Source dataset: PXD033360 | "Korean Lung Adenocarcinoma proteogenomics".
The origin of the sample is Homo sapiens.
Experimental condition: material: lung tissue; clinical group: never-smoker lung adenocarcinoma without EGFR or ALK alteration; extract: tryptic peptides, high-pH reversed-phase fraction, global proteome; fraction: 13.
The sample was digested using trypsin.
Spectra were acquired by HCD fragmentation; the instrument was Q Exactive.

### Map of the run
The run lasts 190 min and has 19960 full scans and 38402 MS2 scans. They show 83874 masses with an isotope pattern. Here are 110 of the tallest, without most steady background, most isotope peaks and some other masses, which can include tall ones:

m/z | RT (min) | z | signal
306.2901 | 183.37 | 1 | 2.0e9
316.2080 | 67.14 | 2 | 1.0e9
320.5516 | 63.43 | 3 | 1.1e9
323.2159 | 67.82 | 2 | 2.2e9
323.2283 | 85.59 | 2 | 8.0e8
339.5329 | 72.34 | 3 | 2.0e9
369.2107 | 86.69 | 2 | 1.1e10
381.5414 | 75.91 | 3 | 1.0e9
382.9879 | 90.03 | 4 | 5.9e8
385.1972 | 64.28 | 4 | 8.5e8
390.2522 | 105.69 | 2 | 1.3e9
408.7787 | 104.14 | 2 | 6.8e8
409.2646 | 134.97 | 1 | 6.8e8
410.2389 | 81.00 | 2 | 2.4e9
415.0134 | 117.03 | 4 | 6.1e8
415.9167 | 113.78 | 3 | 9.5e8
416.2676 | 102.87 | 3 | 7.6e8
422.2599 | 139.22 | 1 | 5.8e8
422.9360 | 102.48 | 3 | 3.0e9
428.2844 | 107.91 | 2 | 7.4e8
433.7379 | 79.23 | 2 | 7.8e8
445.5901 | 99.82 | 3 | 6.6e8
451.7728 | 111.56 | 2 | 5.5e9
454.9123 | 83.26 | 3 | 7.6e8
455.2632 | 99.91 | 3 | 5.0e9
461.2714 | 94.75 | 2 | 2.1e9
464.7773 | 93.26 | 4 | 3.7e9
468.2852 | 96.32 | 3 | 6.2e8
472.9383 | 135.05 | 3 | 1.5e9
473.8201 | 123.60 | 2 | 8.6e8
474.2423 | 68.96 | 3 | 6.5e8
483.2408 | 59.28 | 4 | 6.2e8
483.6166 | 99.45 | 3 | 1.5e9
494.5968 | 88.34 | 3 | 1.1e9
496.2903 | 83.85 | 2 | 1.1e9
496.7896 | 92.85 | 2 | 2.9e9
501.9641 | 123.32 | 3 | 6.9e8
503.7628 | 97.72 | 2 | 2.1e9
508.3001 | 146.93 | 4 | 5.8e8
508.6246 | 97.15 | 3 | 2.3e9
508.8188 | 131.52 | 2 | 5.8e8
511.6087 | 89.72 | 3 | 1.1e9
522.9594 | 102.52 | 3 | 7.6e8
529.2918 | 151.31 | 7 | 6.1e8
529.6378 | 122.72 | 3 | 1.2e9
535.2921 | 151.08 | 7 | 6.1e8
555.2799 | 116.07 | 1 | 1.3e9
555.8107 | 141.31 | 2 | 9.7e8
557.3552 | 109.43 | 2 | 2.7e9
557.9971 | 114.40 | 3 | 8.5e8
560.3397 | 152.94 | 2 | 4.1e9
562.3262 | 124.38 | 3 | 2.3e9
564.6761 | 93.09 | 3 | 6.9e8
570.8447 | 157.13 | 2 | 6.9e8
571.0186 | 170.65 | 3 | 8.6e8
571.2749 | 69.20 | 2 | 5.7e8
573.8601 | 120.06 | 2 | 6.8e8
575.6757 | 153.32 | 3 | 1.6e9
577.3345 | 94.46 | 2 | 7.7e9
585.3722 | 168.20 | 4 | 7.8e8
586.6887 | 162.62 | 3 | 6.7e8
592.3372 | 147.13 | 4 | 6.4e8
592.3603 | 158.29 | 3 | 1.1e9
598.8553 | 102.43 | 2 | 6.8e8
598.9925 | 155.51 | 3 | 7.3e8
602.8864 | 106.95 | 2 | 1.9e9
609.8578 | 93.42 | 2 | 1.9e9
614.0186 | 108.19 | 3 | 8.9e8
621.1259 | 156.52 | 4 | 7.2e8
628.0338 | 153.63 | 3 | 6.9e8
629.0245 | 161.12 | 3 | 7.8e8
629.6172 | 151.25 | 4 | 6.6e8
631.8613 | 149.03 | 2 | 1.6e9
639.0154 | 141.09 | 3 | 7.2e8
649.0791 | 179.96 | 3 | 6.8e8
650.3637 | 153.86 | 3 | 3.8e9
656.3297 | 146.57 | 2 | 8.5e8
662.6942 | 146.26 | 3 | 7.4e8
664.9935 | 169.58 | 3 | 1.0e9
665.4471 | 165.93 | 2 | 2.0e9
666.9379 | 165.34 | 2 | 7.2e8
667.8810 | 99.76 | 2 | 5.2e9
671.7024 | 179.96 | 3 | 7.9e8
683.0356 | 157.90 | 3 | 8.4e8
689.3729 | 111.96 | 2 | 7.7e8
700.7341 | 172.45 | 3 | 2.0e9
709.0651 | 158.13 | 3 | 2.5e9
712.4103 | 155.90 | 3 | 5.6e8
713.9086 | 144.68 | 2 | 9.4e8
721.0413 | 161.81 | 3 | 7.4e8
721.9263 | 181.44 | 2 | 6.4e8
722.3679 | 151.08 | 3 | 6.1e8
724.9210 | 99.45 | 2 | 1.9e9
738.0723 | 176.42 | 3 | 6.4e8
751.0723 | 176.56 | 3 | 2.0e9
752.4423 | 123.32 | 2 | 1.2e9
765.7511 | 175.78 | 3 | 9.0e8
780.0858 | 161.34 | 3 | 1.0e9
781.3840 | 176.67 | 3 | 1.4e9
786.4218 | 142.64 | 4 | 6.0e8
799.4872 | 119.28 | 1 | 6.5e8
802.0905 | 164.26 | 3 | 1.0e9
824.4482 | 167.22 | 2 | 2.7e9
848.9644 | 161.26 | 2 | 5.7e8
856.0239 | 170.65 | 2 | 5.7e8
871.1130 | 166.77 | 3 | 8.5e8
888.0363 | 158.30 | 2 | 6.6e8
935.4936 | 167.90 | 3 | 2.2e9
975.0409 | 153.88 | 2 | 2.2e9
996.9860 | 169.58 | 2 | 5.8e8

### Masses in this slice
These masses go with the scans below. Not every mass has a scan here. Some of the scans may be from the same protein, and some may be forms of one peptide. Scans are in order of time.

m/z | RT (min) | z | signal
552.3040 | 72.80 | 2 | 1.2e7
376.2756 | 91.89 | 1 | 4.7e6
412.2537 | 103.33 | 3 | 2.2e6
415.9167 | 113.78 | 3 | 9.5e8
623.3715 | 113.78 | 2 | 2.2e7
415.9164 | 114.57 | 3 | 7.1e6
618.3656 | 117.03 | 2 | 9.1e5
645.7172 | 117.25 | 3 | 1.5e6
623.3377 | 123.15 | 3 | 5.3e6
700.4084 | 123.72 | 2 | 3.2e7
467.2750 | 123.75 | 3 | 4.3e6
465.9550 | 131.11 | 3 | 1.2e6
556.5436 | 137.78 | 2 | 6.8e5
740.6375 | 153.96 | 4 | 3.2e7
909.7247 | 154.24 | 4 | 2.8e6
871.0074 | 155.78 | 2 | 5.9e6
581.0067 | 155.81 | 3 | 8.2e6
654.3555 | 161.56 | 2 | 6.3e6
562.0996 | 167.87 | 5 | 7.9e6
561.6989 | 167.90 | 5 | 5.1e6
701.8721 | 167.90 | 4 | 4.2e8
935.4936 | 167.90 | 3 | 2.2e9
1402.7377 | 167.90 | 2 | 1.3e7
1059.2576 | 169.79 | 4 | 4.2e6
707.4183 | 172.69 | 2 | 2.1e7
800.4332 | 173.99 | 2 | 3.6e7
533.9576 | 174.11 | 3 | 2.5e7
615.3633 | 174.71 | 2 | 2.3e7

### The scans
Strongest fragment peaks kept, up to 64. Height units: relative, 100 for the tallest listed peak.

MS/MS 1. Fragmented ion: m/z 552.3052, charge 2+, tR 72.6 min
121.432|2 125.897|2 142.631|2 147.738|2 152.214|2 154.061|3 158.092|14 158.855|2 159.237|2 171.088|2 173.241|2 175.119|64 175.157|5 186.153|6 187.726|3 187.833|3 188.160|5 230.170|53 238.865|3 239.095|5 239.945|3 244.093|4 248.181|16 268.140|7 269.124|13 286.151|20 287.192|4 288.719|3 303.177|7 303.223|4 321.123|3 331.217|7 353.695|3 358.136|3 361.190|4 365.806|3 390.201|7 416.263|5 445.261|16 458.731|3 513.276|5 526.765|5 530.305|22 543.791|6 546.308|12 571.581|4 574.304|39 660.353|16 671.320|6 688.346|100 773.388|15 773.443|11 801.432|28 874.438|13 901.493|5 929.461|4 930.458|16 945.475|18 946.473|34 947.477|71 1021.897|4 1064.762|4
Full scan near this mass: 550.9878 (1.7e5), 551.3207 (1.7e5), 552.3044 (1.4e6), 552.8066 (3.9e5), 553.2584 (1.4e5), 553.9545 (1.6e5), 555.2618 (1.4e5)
Marked peaks:
ion	m/z
y1 +R	175.119
y2 +Q	303.177
y3 +I	416.263
y4 +N	530.305
y6 +NE	773.388
b1 +[+229.1629]-T	331.217
b2 +N	445.261
b3 +E	574.304
b4 +N	688.346
b5 +I	801.432
y1-NH3	158.092
y2-NH3	286.151
y4-NH3	513.276
b4-NH3	671.320
a1	303.223
a3	546.308
a4	660.353
parent-NH3 2+	543.791
internal NE	244.093
internal NEN	358.136
intact tag	230.170
Candidate peptides: {"[+229.1629]-TNENIQR": "99%"}

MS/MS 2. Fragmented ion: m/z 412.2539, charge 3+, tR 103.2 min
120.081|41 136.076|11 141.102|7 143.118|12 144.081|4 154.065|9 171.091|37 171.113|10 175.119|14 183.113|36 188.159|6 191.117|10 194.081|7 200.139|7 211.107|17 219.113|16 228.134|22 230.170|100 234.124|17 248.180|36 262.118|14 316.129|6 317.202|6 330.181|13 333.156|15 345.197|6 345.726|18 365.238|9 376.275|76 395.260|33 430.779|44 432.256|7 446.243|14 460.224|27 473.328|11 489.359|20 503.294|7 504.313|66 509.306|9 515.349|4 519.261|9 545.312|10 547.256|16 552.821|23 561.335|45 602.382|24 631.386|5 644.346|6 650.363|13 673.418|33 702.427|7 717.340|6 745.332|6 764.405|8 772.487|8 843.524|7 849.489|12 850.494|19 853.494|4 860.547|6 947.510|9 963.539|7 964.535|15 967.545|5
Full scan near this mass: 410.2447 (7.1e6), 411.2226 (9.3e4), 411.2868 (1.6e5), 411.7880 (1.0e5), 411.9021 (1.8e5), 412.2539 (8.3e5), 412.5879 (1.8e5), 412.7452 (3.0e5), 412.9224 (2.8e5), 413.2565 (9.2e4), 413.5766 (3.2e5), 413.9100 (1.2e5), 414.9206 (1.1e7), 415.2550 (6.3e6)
Marked peaks:
ion	m/z
y1 +K[+229.1629]	376.275
y4 2+ +ASR	345.726
y5 2+ +V	395.260
y6 +A	860.547
y6 2+	430.779
y7 2+ +F	504.313
y8 2+ +N	561.335
b2 +LN	228.134
b4 +FA	446.243
b5 +V	545.312
y2-NH3	515.349
y3-NH3	602.382
y4-NH3	673.418
y5-NH3	772.487
y6-NH3	843.524
y8-NH3 2+	552.821
b2-NH3	211.107
a2	200.139
internal AV-CO	143.118
internal AV	171.113
internal FA-CO	191.117
internal FA	219.113
internal NF-CO	234.124
internal NF	262.118
internal NFA	333.156
imm F	120.081
intact tag	230.170
Candidate peptides: {"LNFAVASRK[+229.1629]": "99%"}

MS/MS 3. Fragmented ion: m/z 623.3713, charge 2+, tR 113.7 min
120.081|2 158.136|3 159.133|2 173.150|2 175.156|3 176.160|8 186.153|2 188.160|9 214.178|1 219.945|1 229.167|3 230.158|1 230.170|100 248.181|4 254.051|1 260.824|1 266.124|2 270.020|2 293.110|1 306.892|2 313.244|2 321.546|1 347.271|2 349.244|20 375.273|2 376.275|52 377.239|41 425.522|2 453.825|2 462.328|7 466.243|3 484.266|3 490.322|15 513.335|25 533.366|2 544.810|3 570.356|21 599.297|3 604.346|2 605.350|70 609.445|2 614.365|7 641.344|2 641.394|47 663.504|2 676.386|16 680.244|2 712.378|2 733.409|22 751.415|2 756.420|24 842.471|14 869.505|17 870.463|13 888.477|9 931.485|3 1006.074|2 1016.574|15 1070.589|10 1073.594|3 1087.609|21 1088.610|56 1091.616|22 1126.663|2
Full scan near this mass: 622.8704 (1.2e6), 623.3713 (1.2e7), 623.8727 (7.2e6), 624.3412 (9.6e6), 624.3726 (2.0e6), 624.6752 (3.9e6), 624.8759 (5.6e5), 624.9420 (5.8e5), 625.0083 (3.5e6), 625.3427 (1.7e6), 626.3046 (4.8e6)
Marked peaks:
ion	m/z
y1 +K[+229.1629]	376.275
y2 +H	513.335
y3 +G	570.356
y4 +A	641.394
y5 +D	756.420
y6 +L	869.505
b1 +[+229.1629]-F	377.239
b2 +L	490.322
b3 +D	605.350
b4 +A	676.386
b5 +G	733.409
b6 +H	870.463
a1	349.244
a2	462.328
a6	842.471
parent-H2O 2+	614.365
internal AGH	266.124
imm F	120.081
intact tag	230.170
Candidate peptides: {"[+229.1629]-FLDAGHK[+229.1629]": "99%"}

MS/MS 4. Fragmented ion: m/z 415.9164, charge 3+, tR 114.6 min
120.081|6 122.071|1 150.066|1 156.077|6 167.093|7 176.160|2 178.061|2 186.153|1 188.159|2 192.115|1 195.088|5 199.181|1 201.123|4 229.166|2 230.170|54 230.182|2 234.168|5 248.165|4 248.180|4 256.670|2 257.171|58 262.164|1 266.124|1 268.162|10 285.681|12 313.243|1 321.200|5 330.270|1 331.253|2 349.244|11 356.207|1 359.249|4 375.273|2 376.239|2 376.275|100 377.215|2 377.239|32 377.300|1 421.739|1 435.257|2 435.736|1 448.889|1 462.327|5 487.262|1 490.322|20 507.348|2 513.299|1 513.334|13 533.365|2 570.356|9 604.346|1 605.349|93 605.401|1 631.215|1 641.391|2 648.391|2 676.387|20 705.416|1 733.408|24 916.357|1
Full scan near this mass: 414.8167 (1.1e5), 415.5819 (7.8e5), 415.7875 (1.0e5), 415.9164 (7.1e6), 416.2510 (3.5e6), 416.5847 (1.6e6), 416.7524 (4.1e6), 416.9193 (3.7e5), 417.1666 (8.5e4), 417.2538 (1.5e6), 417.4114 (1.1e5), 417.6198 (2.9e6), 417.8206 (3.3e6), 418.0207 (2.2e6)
The same neutral mass as scan 3, at another charge. The peaks in common include scan 3's b2, b3, b4, b5, y1, y2, y3 and y4.
Marked peaks:
ion	m/z
y1 +K[+229.1629]	376.275
y2 +H	513.334
y2 2+	257.171
y3 +G	570.356
y3 2+	285.681
y4 +A	641.391
y4 2+	321.200
y6 2+ +LD	435.257
b1 +[+229.1629]-F	377.239
b2 +L	490.322
b3 +D	605.349
b4 +A	676.387
b5 +G	733.408
b6 2+ +H	435.736
y1-NH3	359.249
a1	349.244
a2	462.327
a4	648.391
a5	705.416
internal GH-CO	167.093
internal GH	195.088
internal AGH	266.124
imm F	120.081
intact tag	230.170
Candidate peptides: {"[+229.1629]-FLDAGHK[+229.1629]": "99%"}

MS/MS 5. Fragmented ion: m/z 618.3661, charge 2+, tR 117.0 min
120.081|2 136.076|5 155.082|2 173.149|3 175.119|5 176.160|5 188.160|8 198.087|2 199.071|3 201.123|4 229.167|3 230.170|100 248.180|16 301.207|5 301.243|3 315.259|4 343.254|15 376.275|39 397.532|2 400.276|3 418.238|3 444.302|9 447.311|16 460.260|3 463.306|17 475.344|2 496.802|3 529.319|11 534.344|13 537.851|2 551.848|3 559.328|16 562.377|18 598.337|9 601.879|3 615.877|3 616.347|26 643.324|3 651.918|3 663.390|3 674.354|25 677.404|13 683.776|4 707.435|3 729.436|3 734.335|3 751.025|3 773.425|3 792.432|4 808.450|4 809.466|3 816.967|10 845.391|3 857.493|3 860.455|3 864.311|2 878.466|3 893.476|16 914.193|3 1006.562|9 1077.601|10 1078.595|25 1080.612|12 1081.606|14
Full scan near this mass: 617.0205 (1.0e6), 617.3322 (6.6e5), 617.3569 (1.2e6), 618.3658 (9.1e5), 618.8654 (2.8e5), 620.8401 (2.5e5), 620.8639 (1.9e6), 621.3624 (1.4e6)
Marked peaks:
ion	m/z
y1 +K[+229.1629]	376.275
y2 +S	463.306
y3 +V	562.377
y4 +D	677.404
y5 +D	792.432
y6 +T	893.476
b1 +[+229.1629]-L	343.254
b2 +T	444.302
b3 +D	559.328
b4 +D	674.354
b5 +V	773.425
b6 +S	860.455
a1	315.259
intact tag	230.170
Candidate peptides: {"[+229.1629]-LTDDVSK[+229.1629]": "99%"}

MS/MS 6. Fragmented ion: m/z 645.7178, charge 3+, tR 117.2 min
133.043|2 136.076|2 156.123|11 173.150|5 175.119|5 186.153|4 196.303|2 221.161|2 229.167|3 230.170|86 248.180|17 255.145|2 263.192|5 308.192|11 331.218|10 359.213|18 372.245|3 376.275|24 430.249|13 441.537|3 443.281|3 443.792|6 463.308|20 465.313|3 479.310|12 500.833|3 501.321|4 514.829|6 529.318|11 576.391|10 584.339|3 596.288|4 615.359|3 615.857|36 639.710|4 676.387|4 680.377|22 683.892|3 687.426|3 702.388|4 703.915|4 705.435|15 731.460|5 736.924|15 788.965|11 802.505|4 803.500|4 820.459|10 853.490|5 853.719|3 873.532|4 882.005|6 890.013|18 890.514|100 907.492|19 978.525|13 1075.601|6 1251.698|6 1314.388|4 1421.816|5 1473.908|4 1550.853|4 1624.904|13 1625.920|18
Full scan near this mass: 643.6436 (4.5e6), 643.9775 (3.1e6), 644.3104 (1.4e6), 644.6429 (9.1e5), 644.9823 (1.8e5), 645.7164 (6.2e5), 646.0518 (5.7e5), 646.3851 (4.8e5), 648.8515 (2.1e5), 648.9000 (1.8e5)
Marked peaks:
ion	m/z
y1 +K[+229.1629]	376.275
y2 +S	463.308
y3 +L	576.391
y4 +E	705.435
y5 +D	820.459
y6 +S	907.492
y7 +A	978.525
y9 2+ +K[+229.1629]A	703.915
y11 2+ +AV	788.965
b1 +[+229.1629]-E	359.213
b2 +A	430.249
b3 +V	529.318
b4 2+ +K[+229.1629]	443.792
b5 2+ +A	479.310
b6 2+ +A	514.829
b8 2+ +SD	615.857
b9 2+ +E	680.377
b10 2+ +L	736.924
y4-H2O	687.426
a1	331.218
a3	501.321
parent-H2O 3+	639.710
intact tag	230.170
Candidate peptides: {"[+229.1629]-EAVK[+229.1629]AASDELSK[+229.1629]": "99%"}

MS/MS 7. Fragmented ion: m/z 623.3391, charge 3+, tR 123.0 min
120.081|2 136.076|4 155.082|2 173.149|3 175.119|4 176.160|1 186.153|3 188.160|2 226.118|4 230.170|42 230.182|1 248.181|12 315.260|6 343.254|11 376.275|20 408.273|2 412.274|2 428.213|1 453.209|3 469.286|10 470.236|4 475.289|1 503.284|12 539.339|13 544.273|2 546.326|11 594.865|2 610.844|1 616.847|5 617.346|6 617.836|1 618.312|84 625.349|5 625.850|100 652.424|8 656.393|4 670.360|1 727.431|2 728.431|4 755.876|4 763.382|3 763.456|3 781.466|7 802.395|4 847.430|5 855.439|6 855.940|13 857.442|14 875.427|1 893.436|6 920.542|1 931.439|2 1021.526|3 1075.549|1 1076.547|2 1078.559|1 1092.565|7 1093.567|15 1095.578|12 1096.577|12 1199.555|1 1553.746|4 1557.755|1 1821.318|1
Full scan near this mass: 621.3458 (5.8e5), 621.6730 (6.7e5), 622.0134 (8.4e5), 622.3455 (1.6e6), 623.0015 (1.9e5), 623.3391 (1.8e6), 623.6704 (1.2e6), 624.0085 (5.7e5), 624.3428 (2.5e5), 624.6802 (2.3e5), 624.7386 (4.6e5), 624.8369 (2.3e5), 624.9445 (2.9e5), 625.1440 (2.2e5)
Marked peaks:
ion	m/z
y1 +K[+229.1629]	376.275
y2 +Y	539.339
y3 +L	652.424
y4 +E	781.466
y5 2+ +R	469.286
y8 2+ +PSE	625.850
y10 2+ +C[+57.0215]D	763.382
b1 +[+229.1629]-L	343.254
b2 +C[+57.0215]	503.284
b3 +D	618.312
b5 +PS	802.395
b6 +E	931.439
b7 2+ +R	544.273
y4-H2O	763.456
y5-NH3	920.542
y8-H2O 2+	616.847
b8-NH3	1199.555
a1	315.260
a2	475.289
internal PSER	470.236
imm Y	136.076
intact tag	230.170
y8-H2O 2+ 13C	617.346
Candidate peptides: {"[+229.1629]-LC[+57.0215]DPSERELYK[+229.1629]": "99%"}

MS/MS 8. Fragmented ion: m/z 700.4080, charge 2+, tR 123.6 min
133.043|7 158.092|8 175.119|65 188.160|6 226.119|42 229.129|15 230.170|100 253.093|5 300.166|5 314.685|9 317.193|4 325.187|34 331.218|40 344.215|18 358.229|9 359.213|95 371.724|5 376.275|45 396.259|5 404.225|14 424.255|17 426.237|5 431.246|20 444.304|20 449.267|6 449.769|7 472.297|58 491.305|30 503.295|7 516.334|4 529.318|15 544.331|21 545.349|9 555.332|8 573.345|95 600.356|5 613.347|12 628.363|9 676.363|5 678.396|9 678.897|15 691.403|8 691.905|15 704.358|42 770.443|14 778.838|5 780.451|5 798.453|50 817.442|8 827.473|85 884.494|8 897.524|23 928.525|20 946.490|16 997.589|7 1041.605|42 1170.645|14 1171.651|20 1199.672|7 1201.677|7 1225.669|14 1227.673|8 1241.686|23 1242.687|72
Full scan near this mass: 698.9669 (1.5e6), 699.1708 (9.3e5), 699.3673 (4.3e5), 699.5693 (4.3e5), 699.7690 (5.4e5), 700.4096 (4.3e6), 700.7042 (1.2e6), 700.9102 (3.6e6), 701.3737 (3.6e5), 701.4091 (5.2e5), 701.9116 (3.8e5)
Marked peaks:
ion	m/z
y1 +R	175.119
y3 +AA	317.193
y4 +S	404.225
y5 +V	503.295
y8 +PQV	827.473
y9 +T	928.525
y10 +L	1041.605
b1 +[+229.1629]-E	359.213
b2 +L	472.297
b3 +T	573.345
b5 +PQ	798.453
b6 +V	897.524
y1-NH3	158.092
y2-NH3	229.129
y3-NH3	300.166
b3-H2O	555.332
b5-H2O	780.451
a1	331.218
a2	444.304
a3	545.349
parent-H2O 2+	691.403
internal PQ	226.119
internal PQV	325.187
internal PQVV	424.255
internal TPQV	426.237
intact tag	230.170
Candidate peptides: {"[+229.1629]-ELTPQVVSAAR": "99%"}

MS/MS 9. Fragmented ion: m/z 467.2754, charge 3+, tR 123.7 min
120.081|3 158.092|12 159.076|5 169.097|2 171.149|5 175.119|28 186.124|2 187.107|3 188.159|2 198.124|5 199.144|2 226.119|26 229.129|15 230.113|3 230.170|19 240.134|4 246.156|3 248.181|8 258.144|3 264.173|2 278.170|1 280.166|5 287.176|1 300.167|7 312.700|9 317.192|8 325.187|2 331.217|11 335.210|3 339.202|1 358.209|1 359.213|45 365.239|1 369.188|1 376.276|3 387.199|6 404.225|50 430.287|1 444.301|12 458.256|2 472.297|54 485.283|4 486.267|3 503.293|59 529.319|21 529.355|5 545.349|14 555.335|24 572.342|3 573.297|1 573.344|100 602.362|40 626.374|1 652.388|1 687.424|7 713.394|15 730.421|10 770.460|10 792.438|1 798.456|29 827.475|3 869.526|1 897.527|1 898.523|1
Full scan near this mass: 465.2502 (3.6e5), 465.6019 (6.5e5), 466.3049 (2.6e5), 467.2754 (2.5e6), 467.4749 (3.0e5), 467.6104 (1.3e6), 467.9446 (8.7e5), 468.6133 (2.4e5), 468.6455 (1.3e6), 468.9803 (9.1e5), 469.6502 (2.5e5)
Same neutral mass as scan 8, in a different charge state and at about the same time. Recurring here: scan 8's b3, b5, b6, y1, y3, y4, y5 and y8.
Marked peaks:
ion	m/z
y1 +R	175.119
y2 +A	246.156
y3 +A	317.192
y4 +S	404.225
y5 +V	503.293
y6 +V	602.362
y7 +Q	730.421
y8 +P	827.475
b1 +[+229.1629]-E	359.213
b2 +L	472.297
b3 +T	573.344
b5 +PQ	798.456
b6 +V	897.527
y1-NH3	158.092
y2-NH3	229.129
y3-NH3	300.167
y4-NH3	387.199
y5-H2O	485.283
y5-NH3	486.267
y7-NH3	713.394
b3-H2O	555.335
b4-H2O	652.388
a1	331.217
a2	444.301
a3	545.349
a5	770.460
a6	869.526
internal SA	159.076
internal VS-H2O	169.097
internal VV-CO	171.149
internal VS	187.107
internal PQ-CO	198.124
internal VV	199.144
internal PQ	226.119
internal SAA	230.113
internal VSA-H2O	240.134
internal VSA	258.144
internal PQV	325.187
intact tag	230.170
b6 13C	898.523
Candidate peptides: {"[+229.1629]-ELTPQVVSAAR": "99%"}

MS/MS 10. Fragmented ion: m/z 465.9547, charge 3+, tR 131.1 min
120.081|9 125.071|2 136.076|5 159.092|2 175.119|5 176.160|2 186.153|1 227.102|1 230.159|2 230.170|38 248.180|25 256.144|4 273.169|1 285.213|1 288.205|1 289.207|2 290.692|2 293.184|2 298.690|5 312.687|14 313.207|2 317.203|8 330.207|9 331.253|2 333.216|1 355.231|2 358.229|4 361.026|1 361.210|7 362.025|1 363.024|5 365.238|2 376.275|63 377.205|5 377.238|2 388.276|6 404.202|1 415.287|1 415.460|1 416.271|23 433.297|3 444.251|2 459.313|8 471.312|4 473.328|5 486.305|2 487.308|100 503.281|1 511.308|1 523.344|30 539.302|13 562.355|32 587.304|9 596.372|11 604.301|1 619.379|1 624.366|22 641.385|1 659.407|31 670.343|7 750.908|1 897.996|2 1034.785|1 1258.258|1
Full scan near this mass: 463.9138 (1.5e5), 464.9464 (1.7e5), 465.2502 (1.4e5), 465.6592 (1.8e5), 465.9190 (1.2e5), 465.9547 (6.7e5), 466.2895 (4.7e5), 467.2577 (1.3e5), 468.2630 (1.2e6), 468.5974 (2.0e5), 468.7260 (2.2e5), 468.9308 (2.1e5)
Marked peaks:
ion	m/z
y1 +K[+229.1629]	376.275
y2 +W	562.355
y3 +P	659.407
y3 2+	330.207
b1 +[+229.1629]-S	317.203
b2 +V	416.271
b3 +A	487.308
b4 +H	624.366
b4 2+	312.687
y2-NH3 2+	273.169
a1	289.207
a2	388.276
a3	459.313
a4	596.372
imm W	159.092
intact tag	230.170
Candidate peptides: {"[+229.1629]-SVAHLPWK[+229.1629]": "99%"}

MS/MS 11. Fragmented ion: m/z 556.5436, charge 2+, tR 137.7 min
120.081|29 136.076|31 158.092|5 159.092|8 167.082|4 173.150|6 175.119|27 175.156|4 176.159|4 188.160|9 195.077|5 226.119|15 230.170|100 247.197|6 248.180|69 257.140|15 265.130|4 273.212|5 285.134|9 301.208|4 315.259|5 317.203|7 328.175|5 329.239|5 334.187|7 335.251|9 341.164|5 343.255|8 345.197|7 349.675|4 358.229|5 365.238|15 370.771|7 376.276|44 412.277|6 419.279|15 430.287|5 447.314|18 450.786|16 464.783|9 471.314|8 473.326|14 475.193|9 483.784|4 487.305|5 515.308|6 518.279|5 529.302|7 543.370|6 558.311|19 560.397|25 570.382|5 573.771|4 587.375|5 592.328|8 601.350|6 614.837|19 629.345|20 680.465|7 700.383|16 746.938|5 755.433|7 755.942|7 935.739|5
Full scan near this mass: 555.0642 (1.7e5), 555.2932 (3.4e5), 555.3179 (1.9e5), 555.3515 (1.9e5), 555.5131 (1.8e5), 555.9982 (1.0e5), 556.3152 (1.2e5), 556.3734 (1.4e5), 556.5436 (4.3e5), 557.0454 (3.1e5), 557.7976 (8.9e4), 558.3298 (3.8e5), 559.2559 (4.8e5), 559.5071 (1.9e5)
Marked peaks: none
Candidate peptides: not identified

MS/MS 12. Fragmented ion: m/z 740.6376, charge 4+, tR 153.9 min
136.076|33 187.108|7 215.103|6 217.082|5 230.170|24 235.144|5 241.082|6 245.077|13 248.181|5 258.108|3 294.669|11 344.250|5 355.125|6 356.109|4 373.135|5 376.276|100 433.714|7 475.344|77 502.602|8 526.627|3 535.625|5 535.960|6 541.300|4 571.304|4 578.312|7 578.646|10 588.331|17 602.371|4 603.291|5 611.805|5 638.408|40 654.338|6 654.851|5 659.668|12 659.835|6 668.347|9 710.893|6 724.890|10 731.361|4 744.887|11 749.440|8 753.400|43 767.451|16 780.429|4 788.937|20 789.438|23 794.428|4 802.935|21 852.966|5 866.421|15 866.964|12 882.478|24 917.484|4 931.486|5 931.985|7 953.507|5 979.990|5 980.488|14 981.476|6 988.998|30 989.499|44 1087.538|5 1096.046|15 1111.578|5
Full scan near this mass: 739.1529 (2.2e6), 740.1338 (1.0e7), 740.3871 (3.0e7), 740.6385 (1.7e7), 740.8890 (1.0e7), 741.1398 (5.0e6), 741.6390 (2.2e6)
Marked peaks:
ion	m/z
y1 +K[+229.1629]	376.276
y2 +V	475.344
y3 +Y	638.408
y4 +E	767.451
y5 +D	882.478
b3 +[+229.1629]-RSD	588.331
b3 2+	294.669
b5 +YD	866.421
b5 2+	433.714
b8 2+ +REA	611.805
b9 2+ +L	668.347
b10 2+ +L	724.890
b11 2+ +G	753.400
b11 3+	502.602
b12 2+ +V	802.935
b12 3+	535.625
b13 2+ +Q	866.964
b13 3+	578.312
b14 2+ +E	931.486
b15 2+ +D	988.998
b15 3+	659.668
b17 2+ +VD	1096.046
y4-H2O	749.440
b3-NH3	571.304
b8-NH3 2+	603.291
b9-NH3 2+	659.835
b11-NH3 2+	744.887
b12-NH3 2+	794.428
b15-H2O 2+	979.990
b15-NH3 2+	980.488
b17-NH3 2+	1087.538
internal DV-CO	187.108
internal DV	215.103
internal ED-CO	217.082
internal ED	245.077
internal QE	258.108
internal QED-H2O	355.125
internal QED	373.135
imm Y	136.076
intact tag	230.170
b12 3+ 13C	535.960
b13 3+ 13C	578.646
b14 2+ 13C	931.985
b15 2+ 13C	989.499
Candidate peptides: {"[+229.1629]-RSDYDREALLGVQEDVDEYVK[+229.1629] isolated at M+2": "99%"}

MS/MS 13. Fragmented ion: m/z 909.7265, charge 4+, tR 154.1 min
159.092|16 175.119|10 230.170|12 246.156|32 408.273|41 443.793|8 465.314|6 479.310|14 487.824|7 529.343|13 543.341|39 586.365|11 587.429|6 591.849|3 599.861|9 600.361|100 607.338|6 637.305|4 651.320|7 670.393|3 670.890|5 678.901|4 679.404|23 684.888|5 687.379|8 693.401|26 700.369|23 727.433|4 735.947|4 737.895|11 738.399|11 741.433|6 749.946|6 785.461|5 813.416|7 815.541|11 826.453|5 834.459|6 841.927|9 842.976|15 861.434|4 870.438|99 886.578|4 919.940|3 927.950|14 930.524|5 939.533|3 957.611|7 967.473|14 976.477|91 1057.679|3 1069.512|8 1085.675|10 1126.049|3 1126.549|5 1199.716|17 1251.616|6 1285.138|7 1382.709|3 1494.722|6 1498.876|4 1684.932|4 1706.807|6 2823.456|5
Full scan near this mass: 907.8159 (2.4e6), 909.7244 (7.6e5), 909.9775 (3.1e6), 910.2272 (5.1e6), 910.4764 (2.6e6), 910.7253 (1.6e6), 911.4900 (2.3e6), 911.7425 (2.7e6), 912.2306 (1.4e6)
Marked peaks:
ion	m/z
y1 +R	175.119
y2 +A	246.156
y7	687.379
y11 2+	607.338
y13 2+ +GE	700.369
y15 2+ +PE	813.416
y16 2+ +G	841.927
y17 2+ +G	870.438
y18 2+ +N[+0.9840]	927.950
y19 2+ +P	976.477
y19 3+	651.320
y21 2+ +AD	1069.512
y22 2+ +L	1126.049
b1 +[+229.1629]-K[+229.1629]	587.429
b3 +ID	815.541
b3 2+	408.273
b4 +A	886.578
b4 2+	443.793
b5 +A	957.611
b5 2+	479.310
b6 +Q	1085.675
b6 2+	543.341
b7 +N	1199.716
b7 2+	600.361
b8 2+ +W	693.401
b9 +L	1498.876
b9 2+	749.946
b10 2+ +A	785.461
b11 +D	1684.932
b11 2+	842.976
y8-NH3	826.453
y9-NH3	939.533
y13-NH3	1382.709
y17-H2O 2+	861.434
y19-H2O 2+	967.473
b7-NH3 2+	591.849
b8-NH3 2+	684.888
b9-NH3 2+	741.433
b11-NH3 2+	834.459
a6	1057.679
imm W	159.092
intact tag	230.170
y22 2+ 13C	1126.549
Candidate peptides: {"[+229.1629]-K[+229.1629]IDAAQNWLADPN[+0.9840]GGPEGEEQIRGALAEAR": "99%"}

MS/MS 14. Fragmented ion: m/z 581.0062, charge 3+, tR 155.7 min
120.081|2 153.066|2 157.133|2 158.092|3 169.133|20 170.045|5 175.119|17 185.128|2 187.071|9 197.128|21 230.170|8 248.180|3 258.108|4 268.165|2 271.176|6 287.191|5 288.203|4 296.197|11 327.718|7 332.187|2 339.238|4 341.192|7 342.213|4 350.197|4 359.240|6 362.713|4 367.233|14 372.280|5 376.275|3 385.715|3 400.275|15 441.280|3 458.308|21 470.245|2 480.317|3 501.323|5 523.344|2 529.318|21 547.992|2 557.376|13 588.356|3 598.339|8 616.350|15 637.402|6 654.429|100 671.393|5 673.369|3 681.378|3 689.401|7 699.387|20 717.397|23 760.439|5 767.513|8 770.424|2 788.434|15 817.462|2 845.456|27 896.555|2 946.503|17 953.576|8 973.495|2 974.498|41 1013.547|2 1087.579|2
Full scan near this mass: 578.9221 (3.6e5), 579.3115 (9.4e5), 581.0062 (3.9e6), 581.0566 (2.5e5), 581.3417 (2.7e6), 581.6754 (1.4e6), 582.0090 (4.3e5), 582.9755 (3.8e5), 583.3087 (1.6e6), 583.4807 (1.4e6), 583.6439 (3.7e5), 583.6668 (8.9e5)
Marked peaks:
ion	m/z
y1 +R	175.119
y2 +I	288.203
y3 +A	359.240
y4 +V	458.308
y5 +V	557.376
y6 +P	654.429
y6 2+	327.718
y7 +I	767.513
y8 +E	896.555
y9 +G	953.576
b1 +[+229.1629]-G	287.191
b2 +L	400.275
b3 +E	529.318
b4 +S	616.350
b5 +T	717.397
b6 +A	788.434
b7 +G	845.456
b8 +E	974.498
b9 +I	1087.579
y1-NH3	158.092
y2-NH3	271.176
y3-NH3	342.213
y4-NH3	441.280
y6-NH3	637.402
b4-H2O	598.339
b5-H2O	699.387
b6-H2O	770.424
a2	372.280
a3	501.323
a4	588.356
a5	689.401
a6	760.439
a7	817.462
a8	946.503
internal AI-CO	157.133
internal PV-CO	169.133
internal AI	185.128
internal GE	187.071
internal PV	197.128
internal AGE	258.108
internal PVV	296.197
internal PVVA	367.233
internal PVVAI	480.317
intact tag	230.170
Candidate peptides: {"[+229.1629]-GLESTAGEIPVVAIR": "99%"}

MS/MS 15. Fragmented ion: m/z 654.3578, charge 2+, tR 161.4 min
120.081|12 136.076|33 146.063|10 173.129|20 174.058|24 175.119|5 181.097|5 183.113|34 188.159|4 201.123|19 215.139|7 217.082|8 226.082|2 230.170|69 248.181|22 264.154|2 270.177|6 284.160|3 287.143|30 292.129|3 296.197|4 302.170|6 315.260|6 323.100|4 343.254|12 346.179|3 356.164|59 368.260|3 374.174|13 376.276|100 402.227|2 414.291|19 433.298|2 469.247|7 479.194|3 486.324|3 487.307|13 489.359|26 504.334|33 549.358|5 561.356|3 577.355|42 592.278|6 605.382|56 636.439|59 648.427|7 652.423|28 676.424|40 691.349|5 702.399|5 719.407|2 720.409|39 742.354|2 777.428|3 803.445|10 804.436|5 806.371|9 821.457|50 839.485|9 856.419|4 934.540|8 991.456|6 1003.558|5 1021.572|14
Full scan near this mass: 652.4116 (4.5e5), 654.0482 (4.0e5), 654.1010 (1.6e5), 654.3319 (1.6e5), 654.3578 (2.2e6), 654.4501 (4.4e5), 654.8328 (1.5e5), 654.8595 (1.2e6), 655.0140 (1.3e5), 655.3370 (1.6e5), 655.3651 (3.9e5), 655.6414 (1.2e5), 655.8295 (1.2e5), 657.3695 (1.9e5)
Marked peaks:
ion	m/z
y1 +K[+229.1629]	376.276
y2 +Q	504.334
y3 +T	605.382
y4 +D	720.409
y5 +T	821.457
y6 +L	934.540
y7 +S	1021.572
b1 +[+42.0106]-M	174.058
b2 +I	287.143
b3 +S	374.174
y2-H2O	486.324
y2-NH3	487.307
y4-H2O	702.399
y5-H2O	803.445
y5-NH3	804.436
y5-H2O 2+	402.227
y7-H2O	1003.558
b3-H2O	356.164
b4-H2O	469.247
a1	146.063
a3	346.179
internal IS-CO	173.129
internal IS-H2O	183.113
internal IS	201.123
internal LT	215.139
internal TD	217.082
internal SLT-H2O	284.160
internal SLT	302.170
intact tag	230.170
Candidate peptides: {"[+42.0106]-MISLTDTQK[+229.1629]": "99%"}

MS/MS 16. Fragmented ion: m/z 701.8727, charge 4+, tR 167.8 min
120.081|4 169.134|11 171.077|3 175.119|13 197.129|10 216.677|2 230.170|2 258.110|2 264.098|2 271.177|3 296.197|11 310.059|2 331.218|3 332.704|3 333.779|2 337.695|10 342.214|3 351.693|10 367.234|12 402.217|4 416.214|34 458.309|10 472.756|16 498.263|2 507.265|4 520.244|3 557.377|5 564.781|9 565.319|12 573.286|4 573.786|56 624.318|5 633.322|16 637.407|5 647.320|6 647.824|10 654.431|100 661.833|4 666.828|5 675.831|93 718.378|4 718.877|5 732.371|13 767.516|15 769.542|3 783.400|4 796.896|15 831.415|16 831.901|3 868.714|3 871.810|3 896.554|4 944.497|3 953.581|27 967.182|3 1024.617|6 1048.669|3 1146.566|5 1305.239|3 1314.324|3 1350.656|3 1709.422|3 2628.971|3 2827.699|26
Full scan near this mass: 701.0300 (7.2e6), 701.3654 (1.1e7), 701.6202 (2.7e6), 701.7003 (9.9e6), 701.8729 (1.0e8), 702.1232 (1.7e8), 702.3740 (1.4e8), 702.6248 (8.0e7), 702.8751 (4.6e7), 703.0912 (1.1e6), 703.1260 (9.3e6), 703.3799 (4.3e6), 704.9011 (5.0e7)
Against scan 14, this peptide measures about 1063.46 Da heavier. The peaks in common include that scan's y1, y4, y5, y6, y7, y8 and y9. Moved by the same mass: that scan's b1 to 1350.656 (b10 here).
Marked peaks:
ion	m/z
y1 +R	175.119
y4 +VAI	458.309
y5 +V	557.377
y6 +P	654.431
y7 +I	767.516
y8 +E	896.554
y9 +G	953.581
y10 +A	1024.617
b1 +[+229.1629]-T	331.218
b3 +FS	565.319
b4 2+ +H	351.693
b5 +E	831.415
b5 2+	416.214
b6 +L	944.497
b6 2+	472.756
b8 +SD	1146.566
b8 2+	573.786
b9 2+ +F	647.320
b10 +G	1350.656
b10 2+	675.831
b11 2+ +L	732.371
b12 2+ +E	796.896
y2-NH3	271.177
y3-NH3	342.214
y6-NH3	637.407
b7-H2O 2+	507.265
b8-H2O 2+	564.781
b10-H2O 2+	666.828
internal PV-CO	169.134
internal PV	197.129
internal AGE	258.110
internal PVV	296.197
internal PVVA	367.234
imm F	120.081
intact tag	230.170
Candidate peptides: {"[+229.1629]-TFSHELSDFGLESTAGEIPVVAIR": "99%"}

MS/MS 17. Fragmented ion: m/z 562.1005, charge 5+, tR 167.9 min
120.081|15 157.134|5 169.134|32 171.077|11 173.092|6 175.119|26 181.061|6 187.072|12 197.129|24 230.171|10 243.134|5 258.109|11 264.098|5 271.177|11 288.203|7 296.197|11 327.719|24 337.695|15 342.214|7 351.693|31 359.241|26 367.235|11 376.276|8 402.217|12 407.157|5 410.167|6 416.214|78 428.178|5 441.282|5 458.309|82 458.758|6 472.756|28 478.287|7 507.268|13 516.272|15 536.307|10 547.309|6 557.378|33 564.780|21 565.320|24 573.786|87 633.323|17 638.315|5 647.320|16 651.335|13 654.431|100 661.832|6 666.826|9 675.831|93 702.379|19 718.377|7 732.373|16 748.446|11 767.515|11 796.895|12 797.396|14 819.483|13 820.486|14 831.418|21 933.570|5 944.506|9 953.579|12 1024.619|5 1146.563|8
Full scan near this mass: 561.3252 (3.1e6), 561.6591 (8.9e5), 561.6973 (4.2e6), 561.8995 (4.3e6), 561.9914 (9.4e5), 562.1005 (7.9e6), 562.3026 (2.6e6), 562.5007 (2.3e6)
Marked peaks:
ion	m/z
y1 +R	175.119
y2 +I	288.203
y3 +A	359.241
y4 +V	458.309
y5 +V	557.378
y6 +P	654.431
y6 2+	327.719
y7 +I	767.515
y9 +GE	953.579
y10 +A	1024.619
b2 +[+229.1629]-TF	478.287
b3 +S	565.320
b4 +H	702.379
b4 2+	351.693
b5 +E	831.418
b5 2+	416.214
b6 +L	944.506
b6 2+	472.756
b7 2+ +S	516.272
b8 +D	1146.563
b8 2+	573.786
b9 2+ +F	647.320
b10 2+ +G	675.831
b11 2+ +L	732.373
b12 2+ +E	796.895
y2-NH3	271.177
y3-NH3	342.214
y4-NH3	441.282
b3-H2O	547.309
b7-H2O 2+	507.268
b8-H2O 2+	564.780
b9-H2O 2+	638.315
b10-H2O 2+	666.826
internal PV-CO	169.134
internal TA	173.092
internal GE	187.072
internal PV	197.129
internal EL	243.134
internal AGE	258.109
internal PVV	296.197
internal PVVA	367.235
internal SDFG	407.157
imm F	120.081
intact tag	230.171
b12 2+ 13C	797.396
Candidate peptides: {"[+229.1629]-TFSHELSDFGLESTAGEIPVVAIR isolated at M+2": "99%"}

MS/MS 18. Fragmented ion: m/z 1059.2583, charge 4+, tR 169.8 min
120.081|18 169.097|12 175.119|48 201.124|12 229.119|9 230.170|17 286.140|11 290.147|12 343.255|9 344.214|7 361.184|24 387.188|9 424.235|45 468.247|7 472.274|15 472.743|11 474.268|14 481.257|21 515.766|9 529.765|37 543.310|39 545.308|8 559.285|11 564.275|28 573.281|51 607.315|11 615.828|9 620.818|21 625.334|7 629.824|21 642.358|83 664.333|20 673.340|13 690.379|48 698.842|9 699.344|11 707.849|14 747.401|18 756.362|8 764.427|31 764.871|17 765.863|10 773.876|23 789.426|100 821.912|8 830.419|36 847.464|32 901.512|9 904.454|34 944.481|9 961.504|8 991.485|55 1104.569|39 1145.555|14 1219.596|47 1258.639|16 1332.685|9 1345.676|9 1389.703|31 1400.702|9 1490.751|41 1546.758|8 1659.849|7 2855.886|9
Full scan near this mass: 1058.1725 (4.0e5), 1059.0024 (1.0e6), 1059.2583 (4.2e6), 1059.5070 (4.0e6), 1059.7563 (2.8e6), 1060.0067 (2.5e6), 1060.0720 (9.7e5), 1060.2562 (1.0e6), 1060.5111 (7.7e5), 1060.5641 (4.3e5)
Marked peaks:
ion	m/z
y1 +R	175.119
y2 +D	290.147
y3 +A	361.184
y4 +L	474.268
y5 +A	545.308
y6 +P	642.358
y7 +F	789.426
y8 +D	904.454
y9 +S	991.485
y10 +L	1104.569
y11 +D	1219.596
y12 +L	1332.685
y13 +G	1389.703
y14 +T	1490.751
b1 +[+229.1629]-N	344.214
b2 +Q	472.274
b3 +A	543.310
b4 +F	690.379
b5 +G	747.401
y6-NH3	625.334
b7-CH4SO	944.481
b9-CH4SO	1145.555
b10-CH4SO	1258.639
b11-CH4SO	1345.676
b13-CH4SO	1546.758
internal PA	169.097
internal SL	201.124
internal LD	229.119
internal GLD	286.140
internal TGLD	387.188
internal PALAD	468.247
imm F	120.081
intact tag	230.170
Candidate peptides: {"[+229.1629]-NQAFGM[+15.9949]NNSLSSNIFNGTDGSENVTGLDLSDFPALADR": "90%"}

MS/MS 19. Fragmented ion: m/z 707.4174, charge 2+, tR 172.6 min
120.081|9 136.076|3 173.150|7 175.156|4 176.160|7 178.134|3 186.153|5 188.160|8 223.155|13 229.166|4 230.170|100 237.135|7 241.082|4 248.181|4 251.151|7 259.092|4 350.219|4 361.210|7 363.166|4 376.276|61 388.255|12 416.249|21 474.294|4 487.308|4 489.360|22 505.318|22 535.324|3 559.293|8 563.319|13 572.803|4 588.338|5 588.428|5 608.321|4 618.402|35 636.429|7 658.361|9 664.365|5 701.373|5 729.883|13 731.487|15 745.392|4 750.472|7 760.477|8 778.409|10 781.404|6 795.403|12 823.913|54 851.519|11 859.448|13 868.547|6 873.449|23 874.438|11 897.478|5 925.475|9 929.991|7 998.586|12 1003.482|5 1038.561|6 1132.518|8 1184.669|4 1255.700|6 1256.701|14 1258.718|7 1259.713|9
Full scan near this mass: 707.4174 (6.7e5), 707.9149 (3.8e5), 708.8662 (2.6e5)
Marked peaks:
ion	m/z
y1 +K[+229.1629]	376.276
y2 +L	489.360
y3 +F	636.429
y4 +N	750.472
y5 +T	851.519
y6 +F	998.586
b1 +[+229.1629]-W	416.249
b2 +F	563.319
b3 +T	664.365
b4 +N	778.409
b5 +F	925.475
b6 +L	1038.561
a1	388.255
a2	535.324
a5	897.478
internal FTN	363.166
imm F	120.081
intact tag	230.170
Candidate peptides: {"[+229.1629]-WFTNFLK[+229.1629]": "99%"}

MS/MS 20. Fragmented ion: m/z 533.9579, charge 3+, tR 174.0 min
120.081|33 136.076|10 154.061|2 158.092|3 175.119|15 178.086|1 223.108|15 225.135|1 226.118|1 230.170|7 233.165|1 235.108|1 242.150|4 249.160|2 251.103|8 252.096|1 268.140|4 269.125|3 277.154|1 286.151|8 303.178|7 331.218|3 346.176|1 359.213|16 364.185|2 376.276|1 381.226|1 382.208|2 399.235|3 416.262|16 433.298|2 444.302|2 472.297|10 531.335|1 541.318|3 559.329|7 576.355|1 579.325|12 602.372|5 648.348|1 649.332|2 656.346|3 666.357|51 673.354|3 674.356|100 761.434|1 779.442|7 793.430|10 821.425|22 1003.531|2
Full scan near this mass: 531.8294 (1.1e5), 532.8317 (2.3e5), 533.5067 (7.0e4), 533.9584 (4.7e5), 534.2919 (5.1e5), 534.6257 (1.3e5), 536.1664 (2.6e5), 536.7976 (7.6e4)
Marked peaks:
ion	m/z
y1 +R	175.119
y2 +Q	303.178
y3 +L	416.262
y4 +Y	579.325
y5 +S	666.357
y6 +I	779.442
b1 +[+229.1629]-E	359.213
b2 +L	472.297
b3 +S	559.329
b4 +D	674.356
b5 +F	821.425
y1-NH3	158.092
y2-NH3	286.151
y3-NH3	399.235
y5-H2O	648.348
y5-NH3	649.332
y6-H2O	761.434
b3-H2O	541.318
b4-H2O	656.346
b7-H2O	1003.531
a1	331.218
a2	444.302
a3	531.335
a5	793.430
internal SY-CO	223.108
internal LQ	242.150
internal YL-CO	249.160
internal SY	251.103
internal YL	277.154
internal ISY-H2O	346.176
internal ISY	364.185
imm F	120.081
imm Y	136.076
intact tag	230.170
Candidate peptides: {"[+229.1629]-ELSDFISYLQR": "99%"}

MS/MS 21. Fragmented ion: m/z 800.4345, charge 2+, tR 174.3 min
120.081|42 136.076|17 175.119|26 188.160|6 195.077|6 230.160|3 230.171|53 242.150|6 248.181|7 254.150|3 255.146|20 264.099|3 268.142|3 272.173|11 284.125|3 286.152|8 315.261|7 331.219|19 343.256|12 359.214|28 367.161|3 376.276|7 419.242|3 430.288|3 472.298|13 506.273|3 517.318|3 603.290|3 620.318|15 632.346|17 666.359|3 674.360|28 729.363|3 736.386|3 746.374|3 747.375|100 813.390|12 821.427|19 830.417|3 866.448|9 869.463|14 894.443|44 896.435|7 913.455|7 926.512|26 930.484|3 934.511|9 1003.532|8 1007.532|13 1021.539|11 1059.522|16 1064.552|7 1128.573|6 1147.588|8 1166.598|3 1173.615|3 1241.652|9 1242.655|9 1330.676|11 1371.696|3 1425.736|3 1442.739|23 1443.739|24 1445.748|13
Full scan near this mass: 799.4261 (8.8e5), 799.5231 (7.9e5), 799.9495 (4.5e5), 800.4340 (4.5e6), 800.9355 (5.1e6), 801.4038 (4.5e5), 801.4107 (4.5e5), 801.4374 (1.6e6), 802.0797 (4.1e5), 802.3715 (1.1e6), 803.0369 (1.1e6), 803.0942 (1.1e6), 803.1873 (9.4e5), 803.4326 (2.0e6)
The same neutral mass as scan 20, at another charge and at about the same time. Recurring here: scan 20's b1, b2, b4, b5, y1 and y5.
Marked peaks:
ion	m/z
y1 +R	175.119
y5	666.359
y7 +FI	926.512
y9 +SD	1128.573
y10 +L	1241.652
b1 +[+229.1629]-E	359.214
b2 +L	472.298
b4 +SD	674.360
b5 +F	821.427
b6 +I	934.511
b7 +S	1021.539
y2-NH3	286.152
b7-H2O	1003.532
b8-H2O	1166.598
a1	331.219
imm F	120.081
imm Y	136.076
intact tag	230.171
y10 13C	1242.655
Candidate peptides: {"[+229.1629]-ELSDFISYLQR": "99%"}

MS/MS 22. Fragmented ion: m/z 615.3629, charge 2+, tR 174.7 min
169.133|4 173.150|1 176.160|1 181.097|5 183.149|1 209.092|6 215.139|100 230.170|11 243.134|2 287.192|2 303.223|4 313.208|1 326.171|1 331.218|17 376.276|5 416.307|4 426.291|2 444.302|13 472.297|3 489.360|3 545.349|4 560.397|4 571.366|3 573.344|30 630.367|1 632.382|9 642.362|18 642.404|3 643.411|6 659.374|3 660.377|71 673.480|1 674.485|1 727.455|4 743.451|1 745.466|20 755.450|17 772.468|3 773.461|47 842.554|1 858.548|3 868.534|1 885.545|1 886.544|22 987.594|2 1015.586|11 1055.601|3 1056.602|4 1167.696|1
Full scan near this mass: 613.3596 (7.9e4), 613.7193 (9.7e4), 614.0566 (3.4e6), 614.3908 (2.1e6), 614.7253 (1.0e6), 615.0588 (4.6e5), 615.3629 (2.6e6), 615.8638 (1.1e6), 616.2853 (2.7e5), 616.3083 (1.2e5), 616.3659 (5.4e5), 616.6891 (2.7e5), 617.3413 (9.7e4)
Marked peaks:
ion	m/z
y2 +PV	215.139
b1 +[+229.1629]-T	331.218
b2 +I	444.302
b3 +E	573.344
b4 +S	660.377
b5 +I	773.461
b6 +L	886.544
b7 +E	1015.586
y3-H2O	326.171
b2-H2O	426.291
b4-H2O	642.362
b5-H2O	755.450
b6-H2O	868.534
a1	303.223
a2	416.307
a3	545.349
a4	632.382
a5	745.466
a6	858.548
a7	987.594
internal IE	243.134
intact tag	230.170
Candidate peptides: {"[+229.1629]-TIESILEPV": "99%"}

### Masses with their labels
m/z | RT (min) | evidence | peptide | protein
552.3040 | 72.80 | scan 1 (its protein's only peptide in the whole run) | [+229.1629]-TNENIQR | RASA1 (rests on one peptide)
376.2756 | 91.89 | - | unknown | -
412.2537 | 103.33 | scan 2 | LNFAVASRK[+229.1629] | PDIA3
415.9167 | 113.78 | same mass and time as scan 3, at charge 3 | [+229.1629]-FLDAGHK[+229.1629] | PDIA3
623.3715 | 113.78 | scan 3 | [+229.1629]-FLDAGHK[+229.1629] | PDIA3
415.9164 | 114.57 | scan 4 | [+229.1629]-FLDAGHK[+229.1629] | PDIA3
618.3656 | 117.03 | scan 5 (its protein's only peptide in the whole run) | [+229.1629]-LTDDVSK[+229.1629] | ABCB1 (rests on one peptide)
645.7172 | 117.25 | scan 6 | [+229.1629]-EAVK[+229.1629]AASDELSK[+229.1629] | VCL
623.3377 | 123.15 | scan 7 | [+229.1629]-LC[+57.0215]DPSERELYK[+229.1629] | MTARC2
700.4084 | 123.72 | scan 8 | [+229.1629]-ELTPQVVSAAR | VCL
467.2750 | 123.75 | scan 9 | [+229.1629]-ELTPQVVSAAR | VCL
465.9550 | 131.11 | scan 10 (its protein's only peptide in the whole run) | [+229.1629]-SVAHLPWK[+229.1629] | CLPTM1L (rests on one peptide)
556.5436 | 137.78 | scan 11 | unknown | -
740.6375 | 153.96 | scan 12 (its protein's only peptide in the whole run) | [+229.1629]-RSDYDREALLGVQEDVDEYVK[+229.1629] isolated at M+2 | RCN2 (rests on one peptide)
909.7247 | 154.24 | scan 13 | [+229.1629]-K[+229.1629]IDAAQNWLADPN[+0.9840]GGPEGEEQIRGALAEAR | VCL
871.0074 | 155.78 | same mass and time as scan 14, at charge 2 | [+229.1629]-GLESTAGEIPVVAIR | PDIA3
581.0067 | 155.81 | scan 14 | [+229.1629]-GLESTAGEIPVVAIR | PDIA3
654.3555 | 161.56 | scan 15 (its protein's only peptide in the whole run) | [+42.0106]-MISLTDTQK[+229.1629] | GOLT1B (rests on one peptide)
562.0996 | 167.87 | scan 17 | [+229.1629]-TFSHELSDFGLESTAGEIPVVAIR isolated at M+2 | PDIA3
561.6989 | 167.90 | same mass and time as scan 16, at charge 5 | [+229.1629]-TFSHELSDFGLESTAGEIPVVAIR | PDIA3
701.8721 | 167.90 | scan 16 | [+229.1629]-TFSHELSDFGLESTAGEIPVVAIR | PDIA3
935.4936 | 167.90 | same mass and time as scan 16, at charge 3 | [+229.1629]-TFSHELSDFGLESTAGEIPVVAIR | PDIA3
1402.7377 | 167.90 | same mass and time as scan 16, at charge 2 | [+229.1629]-TFSHELSDFGLESTAGEIPVVAIR | PDIA3
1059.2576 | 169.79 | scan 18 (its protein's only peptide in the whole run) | [+229.1629]-NQAFGM[+15.9949]NNSLSSNIFNGTDGSENVTGLDLSDFPALADR | CNOT2 (rests on one peptide)
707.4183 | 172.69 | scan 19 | [+229.1629]-WFTNFLK[+229.1629] | MTARC2
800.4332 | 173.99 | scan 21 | [+229.1629]-ELSDFISYLQR | PDIA3
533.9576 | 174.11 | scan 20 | [+229.1629]-ELSDFISYLQR | PDIA3
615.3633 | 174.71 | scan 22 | [+229.1629]-TIESILEPV | VCL

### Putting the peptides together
- Scans 2, 3, 4, 14, 16, 17, 20 and 21: 5 peptides of Protein disulfide-isomerase A3 (PDIA3, P30101). These scans cover residues 290-329 and 472-482 of its 505 residues.
- Scans 6, 8, 9, 13 and 22: 4 peptides of Vinculin (VCL, P18206). These scans cover residues 8-16, 387-416, 670-680 and 781-792 of its 1134 residues.
- Scans 7 and 19: 2 peptides of Mitochondrial amidoxime reducing component 2 (MTARC2, Q969Z3). These scans cover residues 167-173 and 298-308 of its 335 residues.